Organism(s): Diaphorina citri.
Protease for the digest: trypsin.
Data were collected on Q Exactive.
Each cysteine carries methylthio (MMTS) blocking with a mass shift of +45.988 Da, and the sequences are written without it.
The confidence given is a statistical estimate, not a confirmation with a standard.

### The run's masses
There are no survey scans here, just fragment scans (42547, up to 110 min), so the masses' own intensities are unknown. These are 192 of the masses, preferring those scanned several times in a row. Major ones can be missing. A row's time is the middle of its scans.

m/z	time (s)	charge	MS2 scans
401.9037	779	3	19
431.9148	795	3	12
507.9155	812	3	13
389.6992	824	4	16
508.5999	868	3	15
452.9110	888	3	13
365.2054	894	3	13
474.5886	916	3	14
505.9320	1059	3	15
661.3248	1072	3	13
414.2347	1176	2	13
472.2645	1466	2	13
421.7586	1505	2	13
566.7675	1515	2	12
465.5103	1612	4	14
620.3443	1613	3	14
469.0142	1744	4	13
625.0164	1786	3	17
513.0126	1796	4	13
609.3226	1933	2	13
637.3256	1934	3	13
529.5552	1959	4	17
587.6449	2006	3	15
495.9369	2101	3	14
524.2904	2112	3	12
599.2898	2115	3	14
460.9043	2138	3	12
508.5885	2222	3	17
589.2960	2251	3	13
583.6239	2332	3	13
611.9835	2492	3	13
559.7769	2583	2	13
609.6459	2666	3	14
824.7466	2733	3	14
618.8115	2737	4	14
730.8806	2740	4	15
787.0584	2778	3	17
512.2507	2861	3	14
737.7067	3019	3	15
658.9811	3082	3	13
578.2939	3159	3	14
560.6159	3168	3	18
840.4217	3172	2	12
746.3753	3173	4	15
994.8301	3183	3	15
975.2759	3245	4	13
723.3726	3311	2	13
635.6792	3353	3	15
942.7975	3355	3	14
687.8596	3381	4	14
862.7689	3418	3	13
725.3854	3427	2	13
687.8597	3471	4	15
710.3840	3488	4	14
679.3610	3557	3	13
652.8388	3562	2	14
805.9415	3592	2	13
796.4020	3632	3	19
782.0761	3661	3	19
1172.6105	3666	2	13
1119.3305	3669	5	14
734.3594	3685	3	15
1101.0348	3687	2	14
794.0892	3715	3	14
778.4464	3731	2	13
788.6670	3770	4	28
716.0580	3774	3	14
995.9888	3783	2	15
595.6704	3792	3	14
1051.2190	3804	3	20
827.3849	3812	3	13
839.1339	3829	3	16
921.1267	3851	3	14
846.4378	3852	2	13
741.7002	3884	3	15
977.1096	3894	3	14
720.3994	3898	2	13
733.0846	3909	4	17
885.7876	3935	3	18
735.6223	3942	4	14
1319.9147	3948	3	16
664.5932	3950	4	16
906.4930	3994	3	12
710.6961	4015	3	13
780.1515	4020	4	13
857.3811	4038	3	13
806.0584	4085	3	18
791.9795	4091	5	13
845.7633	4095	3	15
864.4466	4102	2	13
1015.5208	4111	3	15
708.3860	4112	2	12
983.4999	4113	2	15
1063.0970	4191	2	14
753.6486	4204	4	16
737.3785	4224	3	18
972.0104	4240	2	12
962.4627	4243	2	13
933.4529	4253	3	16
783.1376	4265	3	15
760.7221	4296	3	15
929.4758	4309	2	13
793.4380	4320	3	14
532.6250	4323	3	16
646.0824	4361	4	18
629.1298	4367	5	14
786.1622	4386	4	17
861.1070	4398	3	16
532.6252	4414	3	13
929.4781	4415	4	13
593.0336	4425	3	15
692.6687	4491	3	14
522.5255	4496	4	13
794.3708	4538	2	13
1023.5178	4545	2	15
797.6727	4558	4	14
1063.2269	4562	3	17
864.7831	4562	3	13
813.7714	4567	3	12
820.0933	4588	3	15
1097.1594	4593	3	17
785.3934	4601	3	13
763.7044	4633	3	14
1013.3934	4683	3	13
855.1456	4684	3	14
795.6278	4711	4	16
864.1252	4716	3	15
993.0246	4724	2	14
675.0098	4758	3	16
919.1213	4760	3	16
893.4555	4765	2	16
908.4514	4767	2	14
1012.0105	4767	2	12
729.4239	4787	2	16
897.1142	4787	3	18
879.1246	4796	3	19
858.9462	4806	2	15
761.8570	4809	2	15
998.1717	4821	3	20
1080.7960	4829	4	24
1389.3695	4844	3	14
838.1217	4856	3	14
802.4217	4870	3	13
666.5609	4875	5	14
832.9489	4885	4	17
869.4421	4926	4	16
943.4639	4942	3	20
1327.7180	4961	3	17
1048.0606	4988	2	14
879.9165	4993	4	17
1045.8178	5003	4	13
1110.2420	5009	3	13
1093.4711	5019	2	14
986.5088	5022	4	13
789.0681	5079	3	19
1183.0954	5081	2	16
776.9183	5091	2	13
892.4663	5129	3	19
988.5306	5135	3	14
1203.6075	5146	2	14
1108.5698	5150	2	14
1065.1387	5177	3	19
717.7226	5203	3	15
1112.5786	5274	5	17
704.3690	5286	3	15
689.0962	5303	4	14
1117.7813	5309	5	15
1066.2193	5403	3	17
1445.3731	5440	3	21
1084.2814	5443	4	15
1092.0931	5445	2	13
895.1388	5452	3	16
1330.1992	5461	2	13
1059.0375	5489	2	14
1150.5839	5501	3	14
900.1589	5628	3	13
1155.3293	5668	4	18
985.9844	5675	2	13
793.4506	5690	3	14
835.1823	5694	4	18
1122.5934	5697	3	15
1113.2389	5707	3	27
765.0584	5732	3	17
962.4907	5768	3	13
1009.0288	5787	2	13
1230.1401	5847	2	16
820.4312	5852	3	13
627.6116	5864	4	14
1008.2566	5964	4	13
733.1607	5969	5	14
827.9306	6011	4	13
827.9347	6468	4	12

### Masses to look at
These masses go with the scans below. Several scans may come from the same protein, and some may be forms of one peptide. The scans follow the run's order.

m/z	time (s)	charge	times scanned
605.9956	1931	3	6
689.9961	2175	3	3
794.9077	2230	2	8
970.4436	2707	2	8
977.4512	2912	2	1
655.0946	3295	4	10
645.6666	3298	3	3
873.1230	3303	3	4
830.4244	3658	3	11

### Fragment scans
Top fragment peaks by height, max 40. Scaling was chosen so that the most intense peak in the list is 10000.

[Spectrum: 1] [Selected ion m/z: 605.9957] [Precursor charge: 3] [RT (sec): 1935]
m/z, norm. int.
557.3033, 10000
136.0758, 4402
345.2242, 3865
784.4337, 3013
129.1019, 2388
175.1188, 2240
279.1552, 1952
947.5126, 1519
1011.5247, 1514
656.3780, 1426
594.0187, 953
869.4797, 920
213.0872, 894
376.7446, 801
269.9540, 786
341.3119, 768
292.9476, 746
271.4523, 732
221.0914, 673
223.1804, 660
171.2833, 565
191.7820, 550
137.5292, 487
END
Possible peptides:
1) VKNQLTGQYGAVPDVAR, 0.90
From: Aconitate hydratase, mitochondrial (LOC103510188, A0A3Q0IZI1)
Matched peaks: y(5) at 557.3033 | Y immonium at 136.0758 | y(3) at 345.2242 | y(8) at 784.4337 | y(1) at 175.1188 | y(5)^2+ at 279.1552 | y(6) at 656.3780 | b(8) at 869.4797 | int. PD at 213.0872 | int. YG at 221.0914

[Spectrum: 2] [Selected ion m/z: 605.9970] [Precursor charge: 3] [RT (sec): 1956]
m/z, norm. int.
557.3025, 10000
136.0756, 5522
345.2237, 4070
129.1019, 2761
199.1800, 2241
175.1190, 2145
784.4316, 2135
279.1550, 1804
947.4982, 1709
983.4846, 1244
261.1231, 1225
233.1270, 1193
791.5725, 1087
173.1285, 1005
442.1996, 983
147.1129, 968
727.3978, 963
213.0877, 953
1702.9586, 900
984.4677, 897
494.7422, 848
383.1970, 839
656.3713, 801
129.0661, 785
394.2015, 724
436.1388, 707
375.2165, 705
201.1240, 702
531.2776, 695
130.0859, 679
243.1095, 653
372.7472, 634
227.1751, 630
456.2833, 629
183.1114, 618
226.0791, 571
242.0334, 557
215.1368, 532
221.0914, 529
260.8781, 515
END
The same precursor as scan 1 and at about the same time. The peaks in common include that scan's y(1), y(3), y(5), y(5)^2+, y(6) and y(8).
Possible peptides:
1) VKNQLTGQYGAVPDVAR, 0.90
From: Aconitate hydratase, mitochondrial (LOC103510188, A0A3Q0IZI1)
Matched peaks: y(5) at 557.3025 | Y immonium at 136.0756 | y(3) at 345.2237 | y(1) at 175.1190 | y(8) at 784.4316 | y(5)^2+ at 279.1550 | y(9) at 947.4982 | int. PD at 213.0877 | y(6) at 656.3713 | int. GA at 129.0661 | int. NQ at 243.1095 | int. LT at 215.1368 | int. YG at 221.0914

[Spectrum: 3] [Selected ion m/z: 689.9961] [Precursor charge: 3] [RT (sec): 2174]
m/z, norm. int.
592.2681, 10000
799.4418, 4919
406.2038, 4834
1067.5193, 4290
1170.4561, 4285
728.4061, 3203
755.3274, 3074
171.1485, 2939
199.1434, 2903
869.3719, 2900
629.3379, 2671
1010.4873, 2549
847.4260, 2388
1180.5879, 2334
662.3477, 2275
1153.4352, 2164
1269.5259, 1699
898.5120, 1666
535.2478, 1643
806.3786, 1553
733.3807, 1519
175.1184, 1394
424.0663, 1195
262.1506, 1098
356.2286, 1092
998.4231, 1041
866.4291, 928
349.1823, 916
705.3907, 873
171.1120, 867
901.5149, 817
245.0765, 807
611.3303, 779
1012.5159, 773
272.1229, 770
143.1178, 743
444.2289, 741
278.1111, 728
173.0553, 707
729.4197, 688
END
Possible peptides:
1) KAGVSWVAVGDENYGEGSSR, 0.99
From: Aconitate hydratase, mitochondrial (LOC103510188, A0A3Q0IZI1)
Matched peaks: y(6) at 592.2681 | b(8) at 799.4418 | y(4) at 406.2038 | y(11) at 1170.4561 | b(7) at 728.4061 | y(7) at 755.3274 | y(8) at 869.3719 | b(6) at 629.3379 | y(11)-NH3 at 1153.4352 | y(12) at 1269.5259 | b(9) at 898.5120 | y(5) at 535.2478 | y(1) at 175.1184 | y(2) at 262.1506 | b(4) at 356.2286 | y(9) at 998.4231 | y(3) at 349.1823 | int. VA at 171.1120 | int. DE at 245.0765 | b(6)-H2O at 611.3303 | int. VGD at 272.1229 | int. VA-CO at 143.1178 | int. NY at 278.1111 | int. GD at 173.0553

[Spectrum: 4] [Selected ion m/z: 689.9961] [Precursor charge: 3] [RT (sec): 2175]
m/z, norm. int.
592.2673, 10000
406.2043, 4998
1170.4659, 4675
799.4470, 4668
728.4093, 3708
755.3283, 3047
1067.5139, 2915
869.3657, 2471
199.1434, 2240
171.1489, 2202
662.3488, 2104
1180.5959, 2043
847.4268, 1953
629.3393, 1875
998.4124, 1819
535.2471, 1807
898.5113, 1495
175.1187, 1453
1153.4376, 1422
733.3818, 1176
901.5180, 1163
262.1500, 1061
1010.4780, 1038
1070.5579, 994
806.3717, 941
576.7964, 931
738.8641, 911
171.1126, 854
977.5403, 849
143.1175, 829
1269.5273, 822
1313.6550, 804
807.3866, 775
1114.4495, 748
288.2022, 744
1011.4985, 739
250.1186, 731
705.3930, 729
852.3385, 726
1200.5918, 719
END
Same precursor as scan 3 and at about the same time. The peaks in common include scan 3's y(4), y(5), y(6), y(7), y(8), y(9), y(11) and y(12).
Possible peptides:
1) KAGVSWVAVGDENYGEGSSR, 0.99
From: Aconitate hydratase, mitochondrial (LOC103510188, A0A3Q0IZI1)
Matched peaks: y(6) at 592.2673 | y(4) at 406.2043 | y(11) at 1170.4659 | b(8) at 799.4470 | b(7) at 728.4093 | y(7) at 755.3283 | y(8) at 869.3657 | b(6) at 629.3393 | y(9) at 998.4124 | y(5) at 535.2471 | b(9) at 898.5113 | y(1) at 175.1187 | y(11)-NH3 at 1153.4376 | y(2) at 262.1500 | b(11) at 1070.5579 | b(14)^2+ at 738.8641 | int. VA at 171.1126 | int. VA-CO at 143.1175 | y(12) at 1269.5273 | b(13) at 1313.6550 | y(8)-NH3 at 852.3385

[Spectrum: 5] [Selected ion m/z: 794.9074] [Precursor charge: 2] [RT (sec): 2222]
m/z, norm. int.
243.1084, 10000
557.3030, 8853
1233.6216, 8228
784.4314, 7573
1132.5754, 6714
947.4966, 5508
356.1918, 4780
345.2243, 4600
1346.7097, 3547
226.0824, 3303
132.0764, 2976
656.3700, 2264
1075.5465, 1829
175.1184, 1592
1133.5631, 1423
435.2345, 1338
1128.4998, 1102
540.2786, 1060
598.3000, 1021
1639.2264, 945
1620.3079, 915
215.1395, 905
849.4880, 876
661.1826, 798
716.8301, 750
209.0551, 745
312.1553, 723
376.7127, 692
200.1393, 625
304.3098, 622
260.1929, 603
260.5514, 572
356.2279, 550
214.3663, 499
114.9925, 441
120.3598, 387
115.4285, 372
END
Against scan 1, the neutral mass is about 227.17 Da lighter. The peaks in common include scan 1's y(1), y(3), y(5), y(6) and y(8).
Possible peptides:
1) NQLTGQYGAVPDVAR, 0.99
From: Aconitate hydratase, mitochondrial (LOC103510188, A0A3Q0IZI1)
Matched peaks: b(2) at 243.1084 | y(5) at 557.3030 | y(12) at 1233.6216 | y(8) at 784.4314 | y(11) at 1132.5754 | y(9) at 947.4966 | b(3) at 356.1918 | y(3) at 345.2243 | y(13) at 1346.7097 | b(2)-NH3 at 226.0824 | y(6) at 656.3700 | y(10) at 1075.5465 | y(1) at 175.1184 | y(5)-NH3 at 540.2786 | int. LT at 215.1395 | int. VPD at 312.1553

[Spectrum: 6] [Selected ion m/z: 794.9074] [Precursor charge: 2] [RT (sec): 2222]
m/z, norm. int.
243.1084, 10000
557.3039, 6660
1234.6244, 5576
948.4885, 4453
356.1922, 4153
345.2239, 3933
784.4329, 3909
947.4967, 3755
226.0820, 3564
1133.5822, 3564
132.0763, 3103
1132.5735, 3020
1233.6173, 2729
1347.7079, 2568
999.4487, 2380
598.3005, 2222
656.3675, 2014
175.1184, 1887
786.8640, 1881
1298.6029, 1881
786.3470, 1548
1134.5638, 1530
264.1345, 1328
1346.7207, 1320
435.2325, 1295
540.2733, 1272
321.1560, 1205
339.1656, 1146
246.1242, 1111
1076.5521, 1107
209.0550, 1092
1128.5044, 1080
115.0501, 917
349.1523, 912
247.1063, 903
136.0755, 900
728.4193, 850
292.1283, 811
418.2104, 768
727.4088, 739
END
The same precursor as scan 5 and at about the same time. The peaks in common include scan 5's y(1), y(3), y(5), y(6), y(8), y(9), y(11) and y(12).
Possible peptides:
1) NQLTGQYGAVPDVAR, 0.99
From: Aconitate hydratase, mitochondrial (LOC103510188, A0A3Q0IZI1)
Matched peaks: b(2) at 243.1084 | y(5) at 557.3039 | b(3) at 356.1922 | y(3) at 345.2239 | y(8) at 784.4329 | y(9) at 947.4967 | b(2)-NH3 at 226.0820 | y(11) isotope at 1133.5822 | y(11) at 1132.5735 | y(12) at 1233.6173 | y(6) at 656.3675 | y(1) at 175.1184 | y(5)-NH3 at 540.2733 | b(3)-NH3 at 339.1656 | Y immonium at 136.0755 | y(7) at 727.4088
Probable second peptide in the scan: QYGLESQADYPYR, 2+, precursor 795.36. Ions: b(2) at 292.1283 | b(3) at 349.1523 | y(3) at 435.2325 | y(4) at 598.3005 | y(8) at 999.4487 | y(11) at 1298.6029

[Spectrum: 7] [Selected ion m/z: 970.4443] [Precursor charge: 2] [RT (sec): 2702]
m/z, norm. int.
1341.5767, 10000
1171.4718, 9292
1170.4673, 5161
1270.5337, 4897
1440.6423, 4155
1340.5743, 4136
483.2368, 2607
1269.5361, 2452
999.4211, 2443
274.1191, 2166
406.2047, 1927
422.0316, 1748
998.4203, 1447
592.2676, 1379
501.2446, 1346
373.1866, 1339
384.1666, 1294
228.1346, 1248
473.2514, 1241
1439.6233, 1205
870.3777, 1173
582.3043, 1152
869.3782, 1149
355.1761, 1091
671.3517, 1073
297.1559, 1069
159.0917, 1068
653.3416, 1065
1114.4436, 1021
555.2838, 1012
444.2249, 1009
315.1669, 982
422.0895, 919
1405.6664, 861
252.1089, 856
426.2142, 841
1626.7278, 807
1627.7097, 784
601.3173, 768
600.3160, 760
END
Compared with scan 3, the neutral mass is about 128.09 Da lighter. Shared peaks include scan 3's y(4), y(6), y(8), y(9), y(11) and y(12). Moved by the same mass: scan 3's b(4) to 228.1346 (b(3) here), b(6) to 501.2446 (b(5) here), b(7) to 600.3160 (b(6) here), b(8) to 671.3517 (b(7) here).
Possible peptides:
1) AGVSWVAVGDENYGEGSSR, 0.99
From: Aconitate hydratase, mitochondrial (LOC103510188, A0A3Q0IZI1)
Matched peaks: y(11) at 1170.4673 | y(13) at 1340.5743 | b(5)-H2O at 483.2368 | y(12) at 1269.5361 | y(4) at 406.2047 | y(9) at 998.4203 | y(6) at 592.2676 | b(5) at 501.2446 | int. VSW at 373.1866 | b(3) at 228.1346 | a(5) at 473.2514 | y(8) isotope at 870.3777 | b(6)-H2O at 582.3043 | y(8) at 869.3782 | int. VSW-H2O at 355.1761 | b(7) at 671.3517 | b(4)-H2O at 297.1559 | W immonium at 159.0917 | b(7)-H2O at 653.3416 | int. SWVA at 444.2249 | b(4) at 315.1669 | b(6) at 600.3160

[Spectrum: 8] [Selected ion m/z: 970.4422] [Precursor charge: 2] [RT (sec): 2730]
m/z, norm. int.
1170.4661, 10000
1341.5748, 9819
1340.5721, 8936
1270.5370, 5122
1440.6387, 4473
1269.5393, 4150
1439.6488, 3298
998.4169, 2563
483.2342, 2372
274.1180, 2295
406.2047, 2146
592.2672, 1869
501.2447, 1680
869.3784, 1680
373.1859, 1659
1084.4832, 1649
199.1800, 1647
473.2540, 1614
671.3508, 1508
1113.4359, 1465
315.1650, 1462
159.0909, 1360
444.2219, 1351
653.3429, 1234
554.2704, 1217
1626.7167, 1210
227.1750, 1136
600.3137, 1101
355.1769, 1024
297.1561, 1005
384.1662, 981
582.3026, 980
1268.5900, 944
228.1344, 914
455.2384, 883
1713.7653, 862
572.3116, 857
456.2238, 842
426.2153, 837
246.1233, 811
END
Same precursor as scan 7 and at about the same time. The peaks in common include that scan's b(7), y(4), y(6), y(8), y(9), y(11), y(12) and y(13).
Possible peptides:
1) AGVSWVAVGDENYGEGSSR, 0.99
From: Aconitate hydratase, mitochondrial (LOC103510188, A0A3Q0IZI1)
Matched peaks: y(11) at 1170.4661 | y(13) isotope at 1341.5748 | y(13) at 1340.5721 | y(12) isotope at 1270.5370 | y(12) at 1269.5393 | y(14) at 1439.6488 | y(9) at 998.4169 | b(5)-H2O at 483.2342 | int. SW at 274.1180 | y(4) at 406.2047 | y(6) at 592.2672 | b(5) at 501.2447 | y(8) at 869.3784 | int. VSW at 373.1859 | a(5) at 473.2540 | b(7) at 671.3508 | y(10) at 1113.4359 | b(4) at 315.1650 | W immonium at 159.0909 | int. SWVA at 444.2219 | b(7)-H2O at 653.3429 | b(6) at 600.3137 | int. VSW-H2O at 355.1769 | b(4)-H2O at 297.1561 | b(6)-H2O at 582.3026 | b(3) at 228.1344 | int. SW-CO at 246.1233

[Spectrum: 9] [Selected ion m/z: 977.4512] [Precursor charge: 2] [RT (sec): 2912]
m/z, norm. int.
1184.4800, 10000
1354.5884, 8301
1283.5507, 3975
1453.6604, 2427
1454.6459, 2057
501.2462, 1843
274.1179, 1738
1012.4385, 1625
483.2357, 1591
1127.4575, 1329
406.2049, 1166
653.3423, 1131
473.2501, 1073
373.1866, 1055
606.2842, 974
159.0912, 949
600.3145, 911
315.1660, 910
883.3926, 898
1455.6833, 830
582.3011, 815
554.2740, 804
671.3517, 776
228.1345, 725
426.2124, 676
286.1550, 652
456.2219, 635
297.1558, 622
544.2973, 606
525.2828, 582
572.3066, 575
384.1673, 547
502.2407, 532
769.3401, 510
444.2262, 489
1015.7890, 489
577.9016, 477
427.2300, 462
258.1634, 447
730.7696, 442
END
Against scan 7, this peptide measures about 14.01 Da heavier. Shared peaks include that scan's b(3), b(4), b(5), b(6), b(7) and y(4). Shifted by that mass: that scan's y(6) to 606.2842, y(8) to 883.3926, y(9) to 1012.4385, y(11) to 1184.4800, y(12) to 1283.5507.
Possible peptides:
1) AGVSWVAVGDENYGE[Methyl]GSSR, 0.85
2) something else, 0.15
From: Aconitate hydratase, mitochondrial (LOC103510188, A0A3Q0IZI1)
Matched peaks: y(11) at 1184.4800 | y(13) at 1354.5884 | y(12) at 1283.5507 | y(14) at 1453.6604 | b(5) at 501.2462 | int. SW at 274.1179 | y(9) at 1012.4385 | b(5)-H2O at 483.2357 | y(10) at 1127.4575 | y(4) at 406.2049 | b(7)-H2O at 653.3423 | a(5) at 473.2501 | int. VSW at 373.1866 | y(6) at 606.2842 | W immonium at 159.0912 | b(6) at 600.3145 | b(4) at 315.1660 | y(8) at 883.3926 | b(6)-H2O at 582.3011 | b(7) at 671.3517 | b(3) at 228.1345 | int. WV at 286.1550 | b(4)-H2O at 297.1558 | int. SWVA at 444.2262

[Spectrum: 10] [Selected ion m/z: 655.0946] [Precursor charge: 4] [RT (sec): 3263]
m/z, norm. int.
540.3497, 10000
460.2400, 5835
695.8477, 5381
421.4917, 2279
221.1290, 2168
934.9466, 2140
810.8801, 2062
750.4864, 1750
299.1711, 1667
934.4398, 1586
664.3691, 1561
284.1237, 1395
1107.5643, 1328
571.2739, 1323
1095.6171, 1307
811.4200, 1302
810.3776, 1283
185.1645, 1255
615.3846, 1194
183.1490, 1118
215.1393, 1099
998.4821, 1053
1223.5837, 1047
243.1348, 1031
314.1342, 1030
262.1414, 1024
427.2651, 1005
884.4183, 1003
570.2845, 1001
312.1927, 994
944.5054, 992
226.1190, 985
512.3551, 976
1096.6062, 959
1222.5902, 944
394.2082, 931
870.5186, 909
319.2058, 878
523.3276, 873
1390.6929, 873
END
Possible peptides:
1) KQGLLPLTFDNPADYDKIQPTDK, 0.99
From: Aconitate hydratase, mitochondrial (LOC103510188, A0A3Q0IZI1)
Matched peaks: b(5) at 540.3497 | y(4) at 460.2400 | y(12)^2+ at 695.8477 | y(16)^2+ isotope at 934.9466 | y(14)^2+ isotope at 810.8801 | b(7) at 750.4864 | int. QGL at 299.1711 | y(16)^2+ at 934.4398 | int. PAD at 284.1237 | y(9) at 1107.5643 | y(5)-NH3 at 571.2739 | b(10)-H2O at 1095.6171 | y(14)^2+ at 810.3776 | int. LT at 215.1393 | y(10) isotope at 1223.5837 | int. PTD at 314.1342 | y(2) at 262.1414 | b(4) at 427.2651 | y(5)-H2O at 570.2845 | int. PLT at 312.1927 | y(8) at 944.5054 | int. QP at 226.1190 | a(5) at 512.3551 | b(10)-NH3 at 1096.6062 | y(10) at 1222.5902 | b(6)^2+ at 319.2058 | b(5)-NH3 at 523.3276 | y(12) at 1390.6929

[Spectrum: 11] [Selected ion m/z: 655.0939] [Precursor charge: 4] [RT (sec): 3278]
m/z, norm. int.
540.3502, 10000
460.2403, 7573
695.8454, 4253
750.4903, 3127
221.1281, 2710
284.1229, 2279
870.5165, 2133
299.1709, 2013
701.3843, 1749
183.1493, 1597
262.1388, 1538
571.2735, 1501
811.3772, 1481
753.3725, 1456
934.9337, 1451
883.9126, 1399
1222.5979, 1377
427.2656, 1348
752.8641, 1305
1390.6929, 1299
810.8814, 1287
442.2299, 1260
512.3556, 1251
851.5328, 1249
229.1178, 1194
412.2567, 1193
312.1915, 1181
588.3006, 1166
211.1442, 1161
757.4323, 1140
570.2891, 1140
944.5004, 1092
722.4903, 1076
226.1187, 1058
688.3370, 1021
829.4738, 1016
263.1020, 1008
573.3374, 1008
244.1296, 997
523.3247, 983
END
The same precursor as scan 10 and at about the same time. The peaks in common include scan 10's b(5), b(7), y(2), y(4), y(8), y(10), y(12) and y(12)^2+.
Possible peptides:
1) KQGLLPLTFDNPADYDKIQPTDK, 0.99
From: Aconitate hydratase, mitochondrial (LOC103510188, A0A3Q0IZI1)
Matched peaks: b(5) at 540.3502 | y(4) at 460.2403 | y(12)^2+ at 695.8454 | b(7) at 750.4903 | int. PAD at 284.1229 | int. QGL at 299.1709 | y(6) at 701.3843 | int. LP-CO at 183.1493 | y(2) at 262.1388 | y(5)-NH3 at 571.2735 | y(13)^2+ isotope at 753.3725 | y(15)^2+ at 883.9126 | y(10) at 1222.5979 | b(4) at 427.2656 | y(13)^2+ at 752.8641 | y(12) at 1390.6929 | y(4)-H2O at 442.2299 | a(5) at 512.3556 | b(8) at 851.5328 | int. QGLL at 412.2567 | int. PLT at 312.1915 | y(5) at 588.3006 | int. LP at 211.1442 | y(5)-H2O at 570.2891 | y(8) at 944.5004 | a(7) at 722.4903 | int. QP at 226.1187 | y(7) at 829.4738 | int. FD at 263.1020 | y(2)-H2O at 244.1296 | b(5)-NH3 at 523.3247

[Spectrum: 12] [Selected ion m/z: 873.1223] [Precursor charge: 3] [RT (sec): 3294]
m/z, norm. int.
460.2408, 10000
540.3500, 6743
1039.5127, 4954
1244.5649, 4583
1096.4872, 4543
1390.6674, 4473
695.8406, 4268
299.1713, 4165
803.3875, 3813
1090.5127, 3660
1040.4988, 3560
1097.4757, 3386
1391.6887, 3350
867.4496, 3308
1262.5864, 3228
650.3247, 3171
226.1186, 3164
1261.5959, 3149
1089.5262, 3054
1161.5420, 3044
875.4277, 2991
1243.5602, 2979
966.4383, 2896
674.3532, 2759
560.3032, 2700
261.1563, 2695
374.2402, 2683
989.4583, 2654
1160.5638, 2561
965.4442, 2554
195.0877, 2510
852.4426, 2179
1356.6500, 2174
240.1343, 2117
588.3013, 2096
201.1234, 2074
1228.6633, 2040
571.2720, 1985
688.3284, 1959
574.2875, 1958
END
The same neutral mass as scan 11, in a different charge state and at about the same time. Recurring here: scan 11's b(5), y(4), y(5), y(12) and y(12)^2+.
Possible peptides:
1) KQGLLPLTFDNPADYDKIQPTDK, 0.60
2) something else, 0.40
From: Aconitate hydratase, mitochondrial (LOC103510188, A0A3Q0IZI1), if the peptide is right
Matched peaks: y(4) at 460.2408 | b(5) at 540.3500 | y(18)^2+ at 1039.5127 | y(12) at 1390.6674 | y(12)^2+ at 695.8406 | int. QGL at 299.1713 | prec-NH3^3+ at 867.4496 | b(2)-NH3 at 240.1343 | y(5) at 588.3013 | y(5)-NH3 at 571.2720 | int. PLTFDN at 688.3284 | int. PLTFD at 574.2875

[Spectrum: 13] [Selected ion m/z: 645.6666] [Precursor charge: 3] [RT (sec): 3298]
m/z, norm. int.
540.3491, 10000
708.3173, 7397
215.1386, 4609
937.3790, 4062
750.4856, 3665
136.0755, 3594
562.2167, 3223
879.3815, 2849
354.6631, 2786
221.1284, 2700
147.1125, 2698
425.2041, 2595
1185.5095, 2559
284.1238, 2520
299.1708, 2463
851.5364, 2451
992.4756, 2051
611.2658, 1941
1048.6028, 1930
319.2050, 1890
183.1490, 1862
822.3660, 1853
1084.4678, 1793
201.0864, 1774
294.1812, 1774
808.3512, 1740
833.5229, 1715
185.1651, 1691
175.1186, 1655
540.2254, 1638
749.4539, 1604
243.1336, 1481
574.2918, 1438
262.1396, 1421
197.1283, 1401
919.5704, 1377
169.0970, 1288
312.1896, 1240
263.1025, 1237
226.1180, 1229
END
Against scan 11, this peptide measures about 682.37 Da lighter. Shared peaks include scan 11's b(5), b(7), b(8) and y(2). Shifted by that mass, divided by the ion's charge: that scan's y(10) to 540.2254 (y(4) here), y(12) to 708.3173 (y(6) here), y(12)^2+ to 354.6631 (y(6)^2+ here).
Possible peptides:
1) KQGLLPLTFDNPADYDK, 0.99
From: Aconitate hydratase, mitochondrial (LOC103510188, A0A3Q0IZI1)
Matched peaks: b(5) at 540.3491 | y(6) at 708.3173 | int. LT at 215.1386 | y(8) at 937.3790 | b(7) at 750.4856 | Y immonium at 136.0755 | int. PADYD at 562.2167 | y(6)^2+ at 354.6631 | y(1) at 147.1125 | y(3) at 425.2041 | y(10) at 1185.5095 | int. PAD at 284.1238 | int. QGL at 299.1708 | b(8) at 851.5364 | y(5) at 611.2658 | b(6)^2+ at 319.2050 | y(7) at 822.3660 | y(9) at 1084.4678 | int. PLT-H2O at 294.1812 | b(8)-H2O at 833.5229 | y(4) at 540.2254 | y(2) at 262.1396 | int. LT-H2O at 197.1283 | int. PA at 169.0970 | int. PLT at 312.1896 | int. FD at 263.1025

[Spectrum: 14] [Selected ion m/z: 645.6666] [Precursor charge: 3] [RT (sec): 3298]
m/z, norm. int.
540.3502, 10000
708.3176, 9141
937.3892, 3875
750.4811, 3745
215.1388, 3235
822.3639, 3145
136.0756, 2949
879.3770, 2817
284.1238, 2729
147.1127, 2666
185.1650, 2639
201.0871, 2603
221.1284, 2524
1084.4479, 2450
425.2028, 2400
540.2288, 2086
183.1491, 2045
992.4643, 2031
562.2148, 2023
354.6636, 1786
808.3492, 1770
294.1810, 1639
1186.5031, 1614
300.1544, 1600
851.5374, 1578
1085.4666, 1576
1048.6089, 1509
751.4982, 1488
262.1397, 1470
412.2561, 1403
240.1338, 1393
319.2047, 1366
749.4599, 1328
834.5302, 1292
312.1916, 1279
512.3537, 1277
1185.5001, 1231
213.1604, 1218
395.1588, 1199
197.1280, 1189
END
Same precursor as scan 13 and at about the same time. Shared peaks include that scan's y(3), y(4), y(6), y(6)^2+, y(7), y(8), y(9) and y(10).
Possible peptides:
1) KQGLLPLTFDNPADYDK, 0.99
From: Aconitate hydratase, mitochondrial (LOC103510188, A0A3Q0IZI1)
Matched peaks: b(5) at 540.3502 | y(6) at 708.3176 | y(8) at 937.3892 | b(7) at 750.4811 | int. LT at 215.1388 | y(7) at 822.3639 | Y immonium at 136.0756 | int. PAD at 284.1238 | y(1) at 147.1127 | y(9) at 1084.4479 | y(3) at 425.2028 | y(4) at 540.2288 | int. PADYD at 562.2148 | y(6)^2+ at 354.6636 | int. PLT-H2O at 294.1810 | y(10) isotope at 1186.5031 | b(8) at 851.5374 | y(2) at 262.1397 | int. QGLL at 412.2561 | b(2)-NH3 at 240.1338 | b(6)^2+ at 319.2047 | int. PLT at 312.1916 | a(5) at 512.3537 | y(10) at 1185.5001 | int. LT-H2O at 197.1280

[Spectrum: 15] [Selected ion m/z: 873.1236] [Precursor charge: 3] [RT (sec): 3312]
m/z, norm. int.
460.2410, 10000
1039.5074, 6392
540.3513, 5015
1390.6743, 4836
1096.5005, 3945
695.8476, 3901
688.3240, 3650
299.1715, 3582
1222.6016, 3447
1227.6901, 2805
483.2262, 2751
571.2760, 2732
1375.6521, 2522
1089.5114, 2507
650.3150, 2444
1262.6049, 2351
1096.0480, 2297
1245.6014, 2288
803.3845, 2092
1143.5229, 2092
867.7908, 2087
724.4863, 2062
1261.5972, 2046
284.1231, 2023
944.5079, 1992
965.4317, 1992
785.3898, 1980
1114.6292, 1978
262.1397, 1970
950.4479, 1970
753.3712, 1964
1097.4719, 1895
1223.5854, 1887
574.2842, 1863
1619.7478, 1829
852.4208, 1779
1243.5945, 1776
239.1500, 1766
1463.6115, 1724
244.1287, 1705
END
The same neutral mass as scan 10, at another charge. The peaks in common include that scan's b(5), y(2), y(4), y(8), y(10), y(12) and y(12)^2+.
Possible peptides:
1) KQGLLPLTFDNPADYDKIQPTDK, 0.90
From: Aconitate hydratase, mitochondrial (LOC103510188, A0A3Q0IZI1)
Matched peaks: y(4) at 460.2410 | y(18)^2+ at 1039.5074 | b(5) at 540.3513 | y(12) at 1390.6743 | y(12)^2+ at 695.8476 | int. QGL at 299.1715 | y(10) at 1222.6016 | y(5)-NH3 at 571.2760 | y(19)^2+ at 1096.0480 | int. PAD at 284.1231 | y(8) at 944.5079 | y(2) at 262.1397 | int. PLTFD at 574.2842 | y(14) at 1619.7478 | b(2)-H2O at 239.1500 | y(2)-H2O at 244.1287

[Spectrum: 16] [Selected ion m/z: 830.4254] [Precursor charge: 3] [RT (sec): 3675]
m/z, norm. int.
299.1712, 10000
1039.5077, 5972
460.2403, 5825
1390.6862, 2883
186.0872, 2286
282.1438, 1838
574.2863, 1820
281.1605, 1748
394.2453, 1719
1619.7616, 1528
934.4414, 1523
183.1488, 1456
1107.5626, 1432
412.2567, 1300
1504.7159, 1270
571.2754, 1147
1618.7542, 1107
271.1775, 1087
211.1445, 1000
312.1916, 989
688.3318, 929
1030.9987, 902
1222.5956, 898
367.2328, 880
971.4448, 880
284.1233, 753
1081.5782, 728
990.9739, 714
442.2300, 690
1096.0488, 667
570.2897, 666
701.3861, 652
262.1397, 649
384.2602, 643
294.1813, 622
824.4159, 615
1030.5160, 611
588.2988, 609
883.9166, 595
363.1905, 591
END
Relative to scan 11, this peptide measures about 128.09 Da lighter. Shared peaks include that scan's y(2), y(4), y(5), y(6), y(10), y(12) and y(15)^2+. Moved by the same mass: that scan's b(4) to 299.1712 (b(3) here), b(5) to 412.2567 (b(4) here).
Possible peptides:
1) QGLLPLTFDNPADYDKIQPTDK, 0.99
From: Aconitate hydratase, mitochondrial (LOC103510188, A0A3Q0IZI1)
Matched peaks: b(3) at 299.1712 | y(18)^2+ at 1039.5077 | y(4) at 460.2403 | y(12) at 1390.6862 | b(2) at 186.0872 | b(3)-NH3 at 282.1438 | int. PLTFD at 574.2863 | b(3)-H2O at 281.1605 | b(4)-H2O at 394.2453 | y(14) at 1619.7616 | y(16)^2+ at 934.4414 | int. LP-CO at 183.1488 | y(9) at 1107.5626 | b(4) at 412.2567 | y(13) at 1504.7159 | y(5)-NH3 at 571.2754 | a(3) at 271.1775 | int. LP at 211.1445 | int. PLT at 312.1916 | int. PLTFDN at 688.3318 | y(18)-NH3^2+ at 1030.9987 | y(10) at 1222.5956 | int. PAD at 284.1233 | y(17)^2+ at 990.9739 | y(4)-H2O at 442.2300 | y(19)^2+ at 1096.0488 | y(5)-H2O at 570.2897 | y(6) at 701.3861 | y(2) at 262.1397 | a(4) at 384.2602 | int. PLT-H2O at 294.1813 | prec-H2O^3+ at 824.4159 | y(5) at 588.2988 | y(15)^2+ at 883.9166 | y(3) at 363.1905

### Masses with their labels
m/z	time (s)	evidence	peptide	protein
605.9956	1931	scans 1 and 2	VKNQLTGQYGAVPDVAR	Aconitate hydratase, mitochondrial (A0A3Q0IZI1)
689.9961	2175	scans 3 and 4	KAGVSWVAVGDENYGEGSSR	Aconitate hydratase, mitochondrial (A0A3Q0IZI1)
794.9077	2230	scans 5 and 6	NQLTGQYGAVPDVAR	Aconitate hydratase, mitochondrial (A0A3Q0IZI1)
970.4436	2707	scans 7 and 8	AGVSWVAVGDENYGEGSSR	Aconitate hydratase, mitochondrial (A0A3Q0IZI1)
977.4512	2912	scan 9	AGVSWVAVGDENYGE[Methyl]GSSR	Aconitate hydratase, mitochondrial (A0A3Q0IZI1)
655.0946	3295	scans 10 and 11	KQGLLPLTFDNPADYDKIQPTDK	Aconitate hydratase, mitochondrial (A0A3Q0IZI1)
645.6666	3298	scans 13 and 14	KQGLLPLTFDNPADYDK	Aconitate hydratase, mitochondrial (A0A3Q0IZI1)
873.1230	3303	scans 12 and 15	KQGLLPLTFDNPADYDKIQPTDK	Aconitate hydratase, mitochondrial (A0A3Q0IZI1)
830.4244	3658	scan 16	QGLLPLTFDNPADYDKIQPTDK	Aconitate hydratase, mitochondrial (A0A3Q0IZI1)

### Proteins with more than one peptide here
- Scans 1, 2, 3, 4, 5, 6, 7, 8, 9, 10, 11, 13, 14, 15 and 16: 7 peptides of Aconitate hydratase, mitochondrial (LOC103510188, A0A3Q0IZI1). These scans cover residues 638-654, 658-677 and 707-729 of its 788 residues. Scan 12 may belong here too.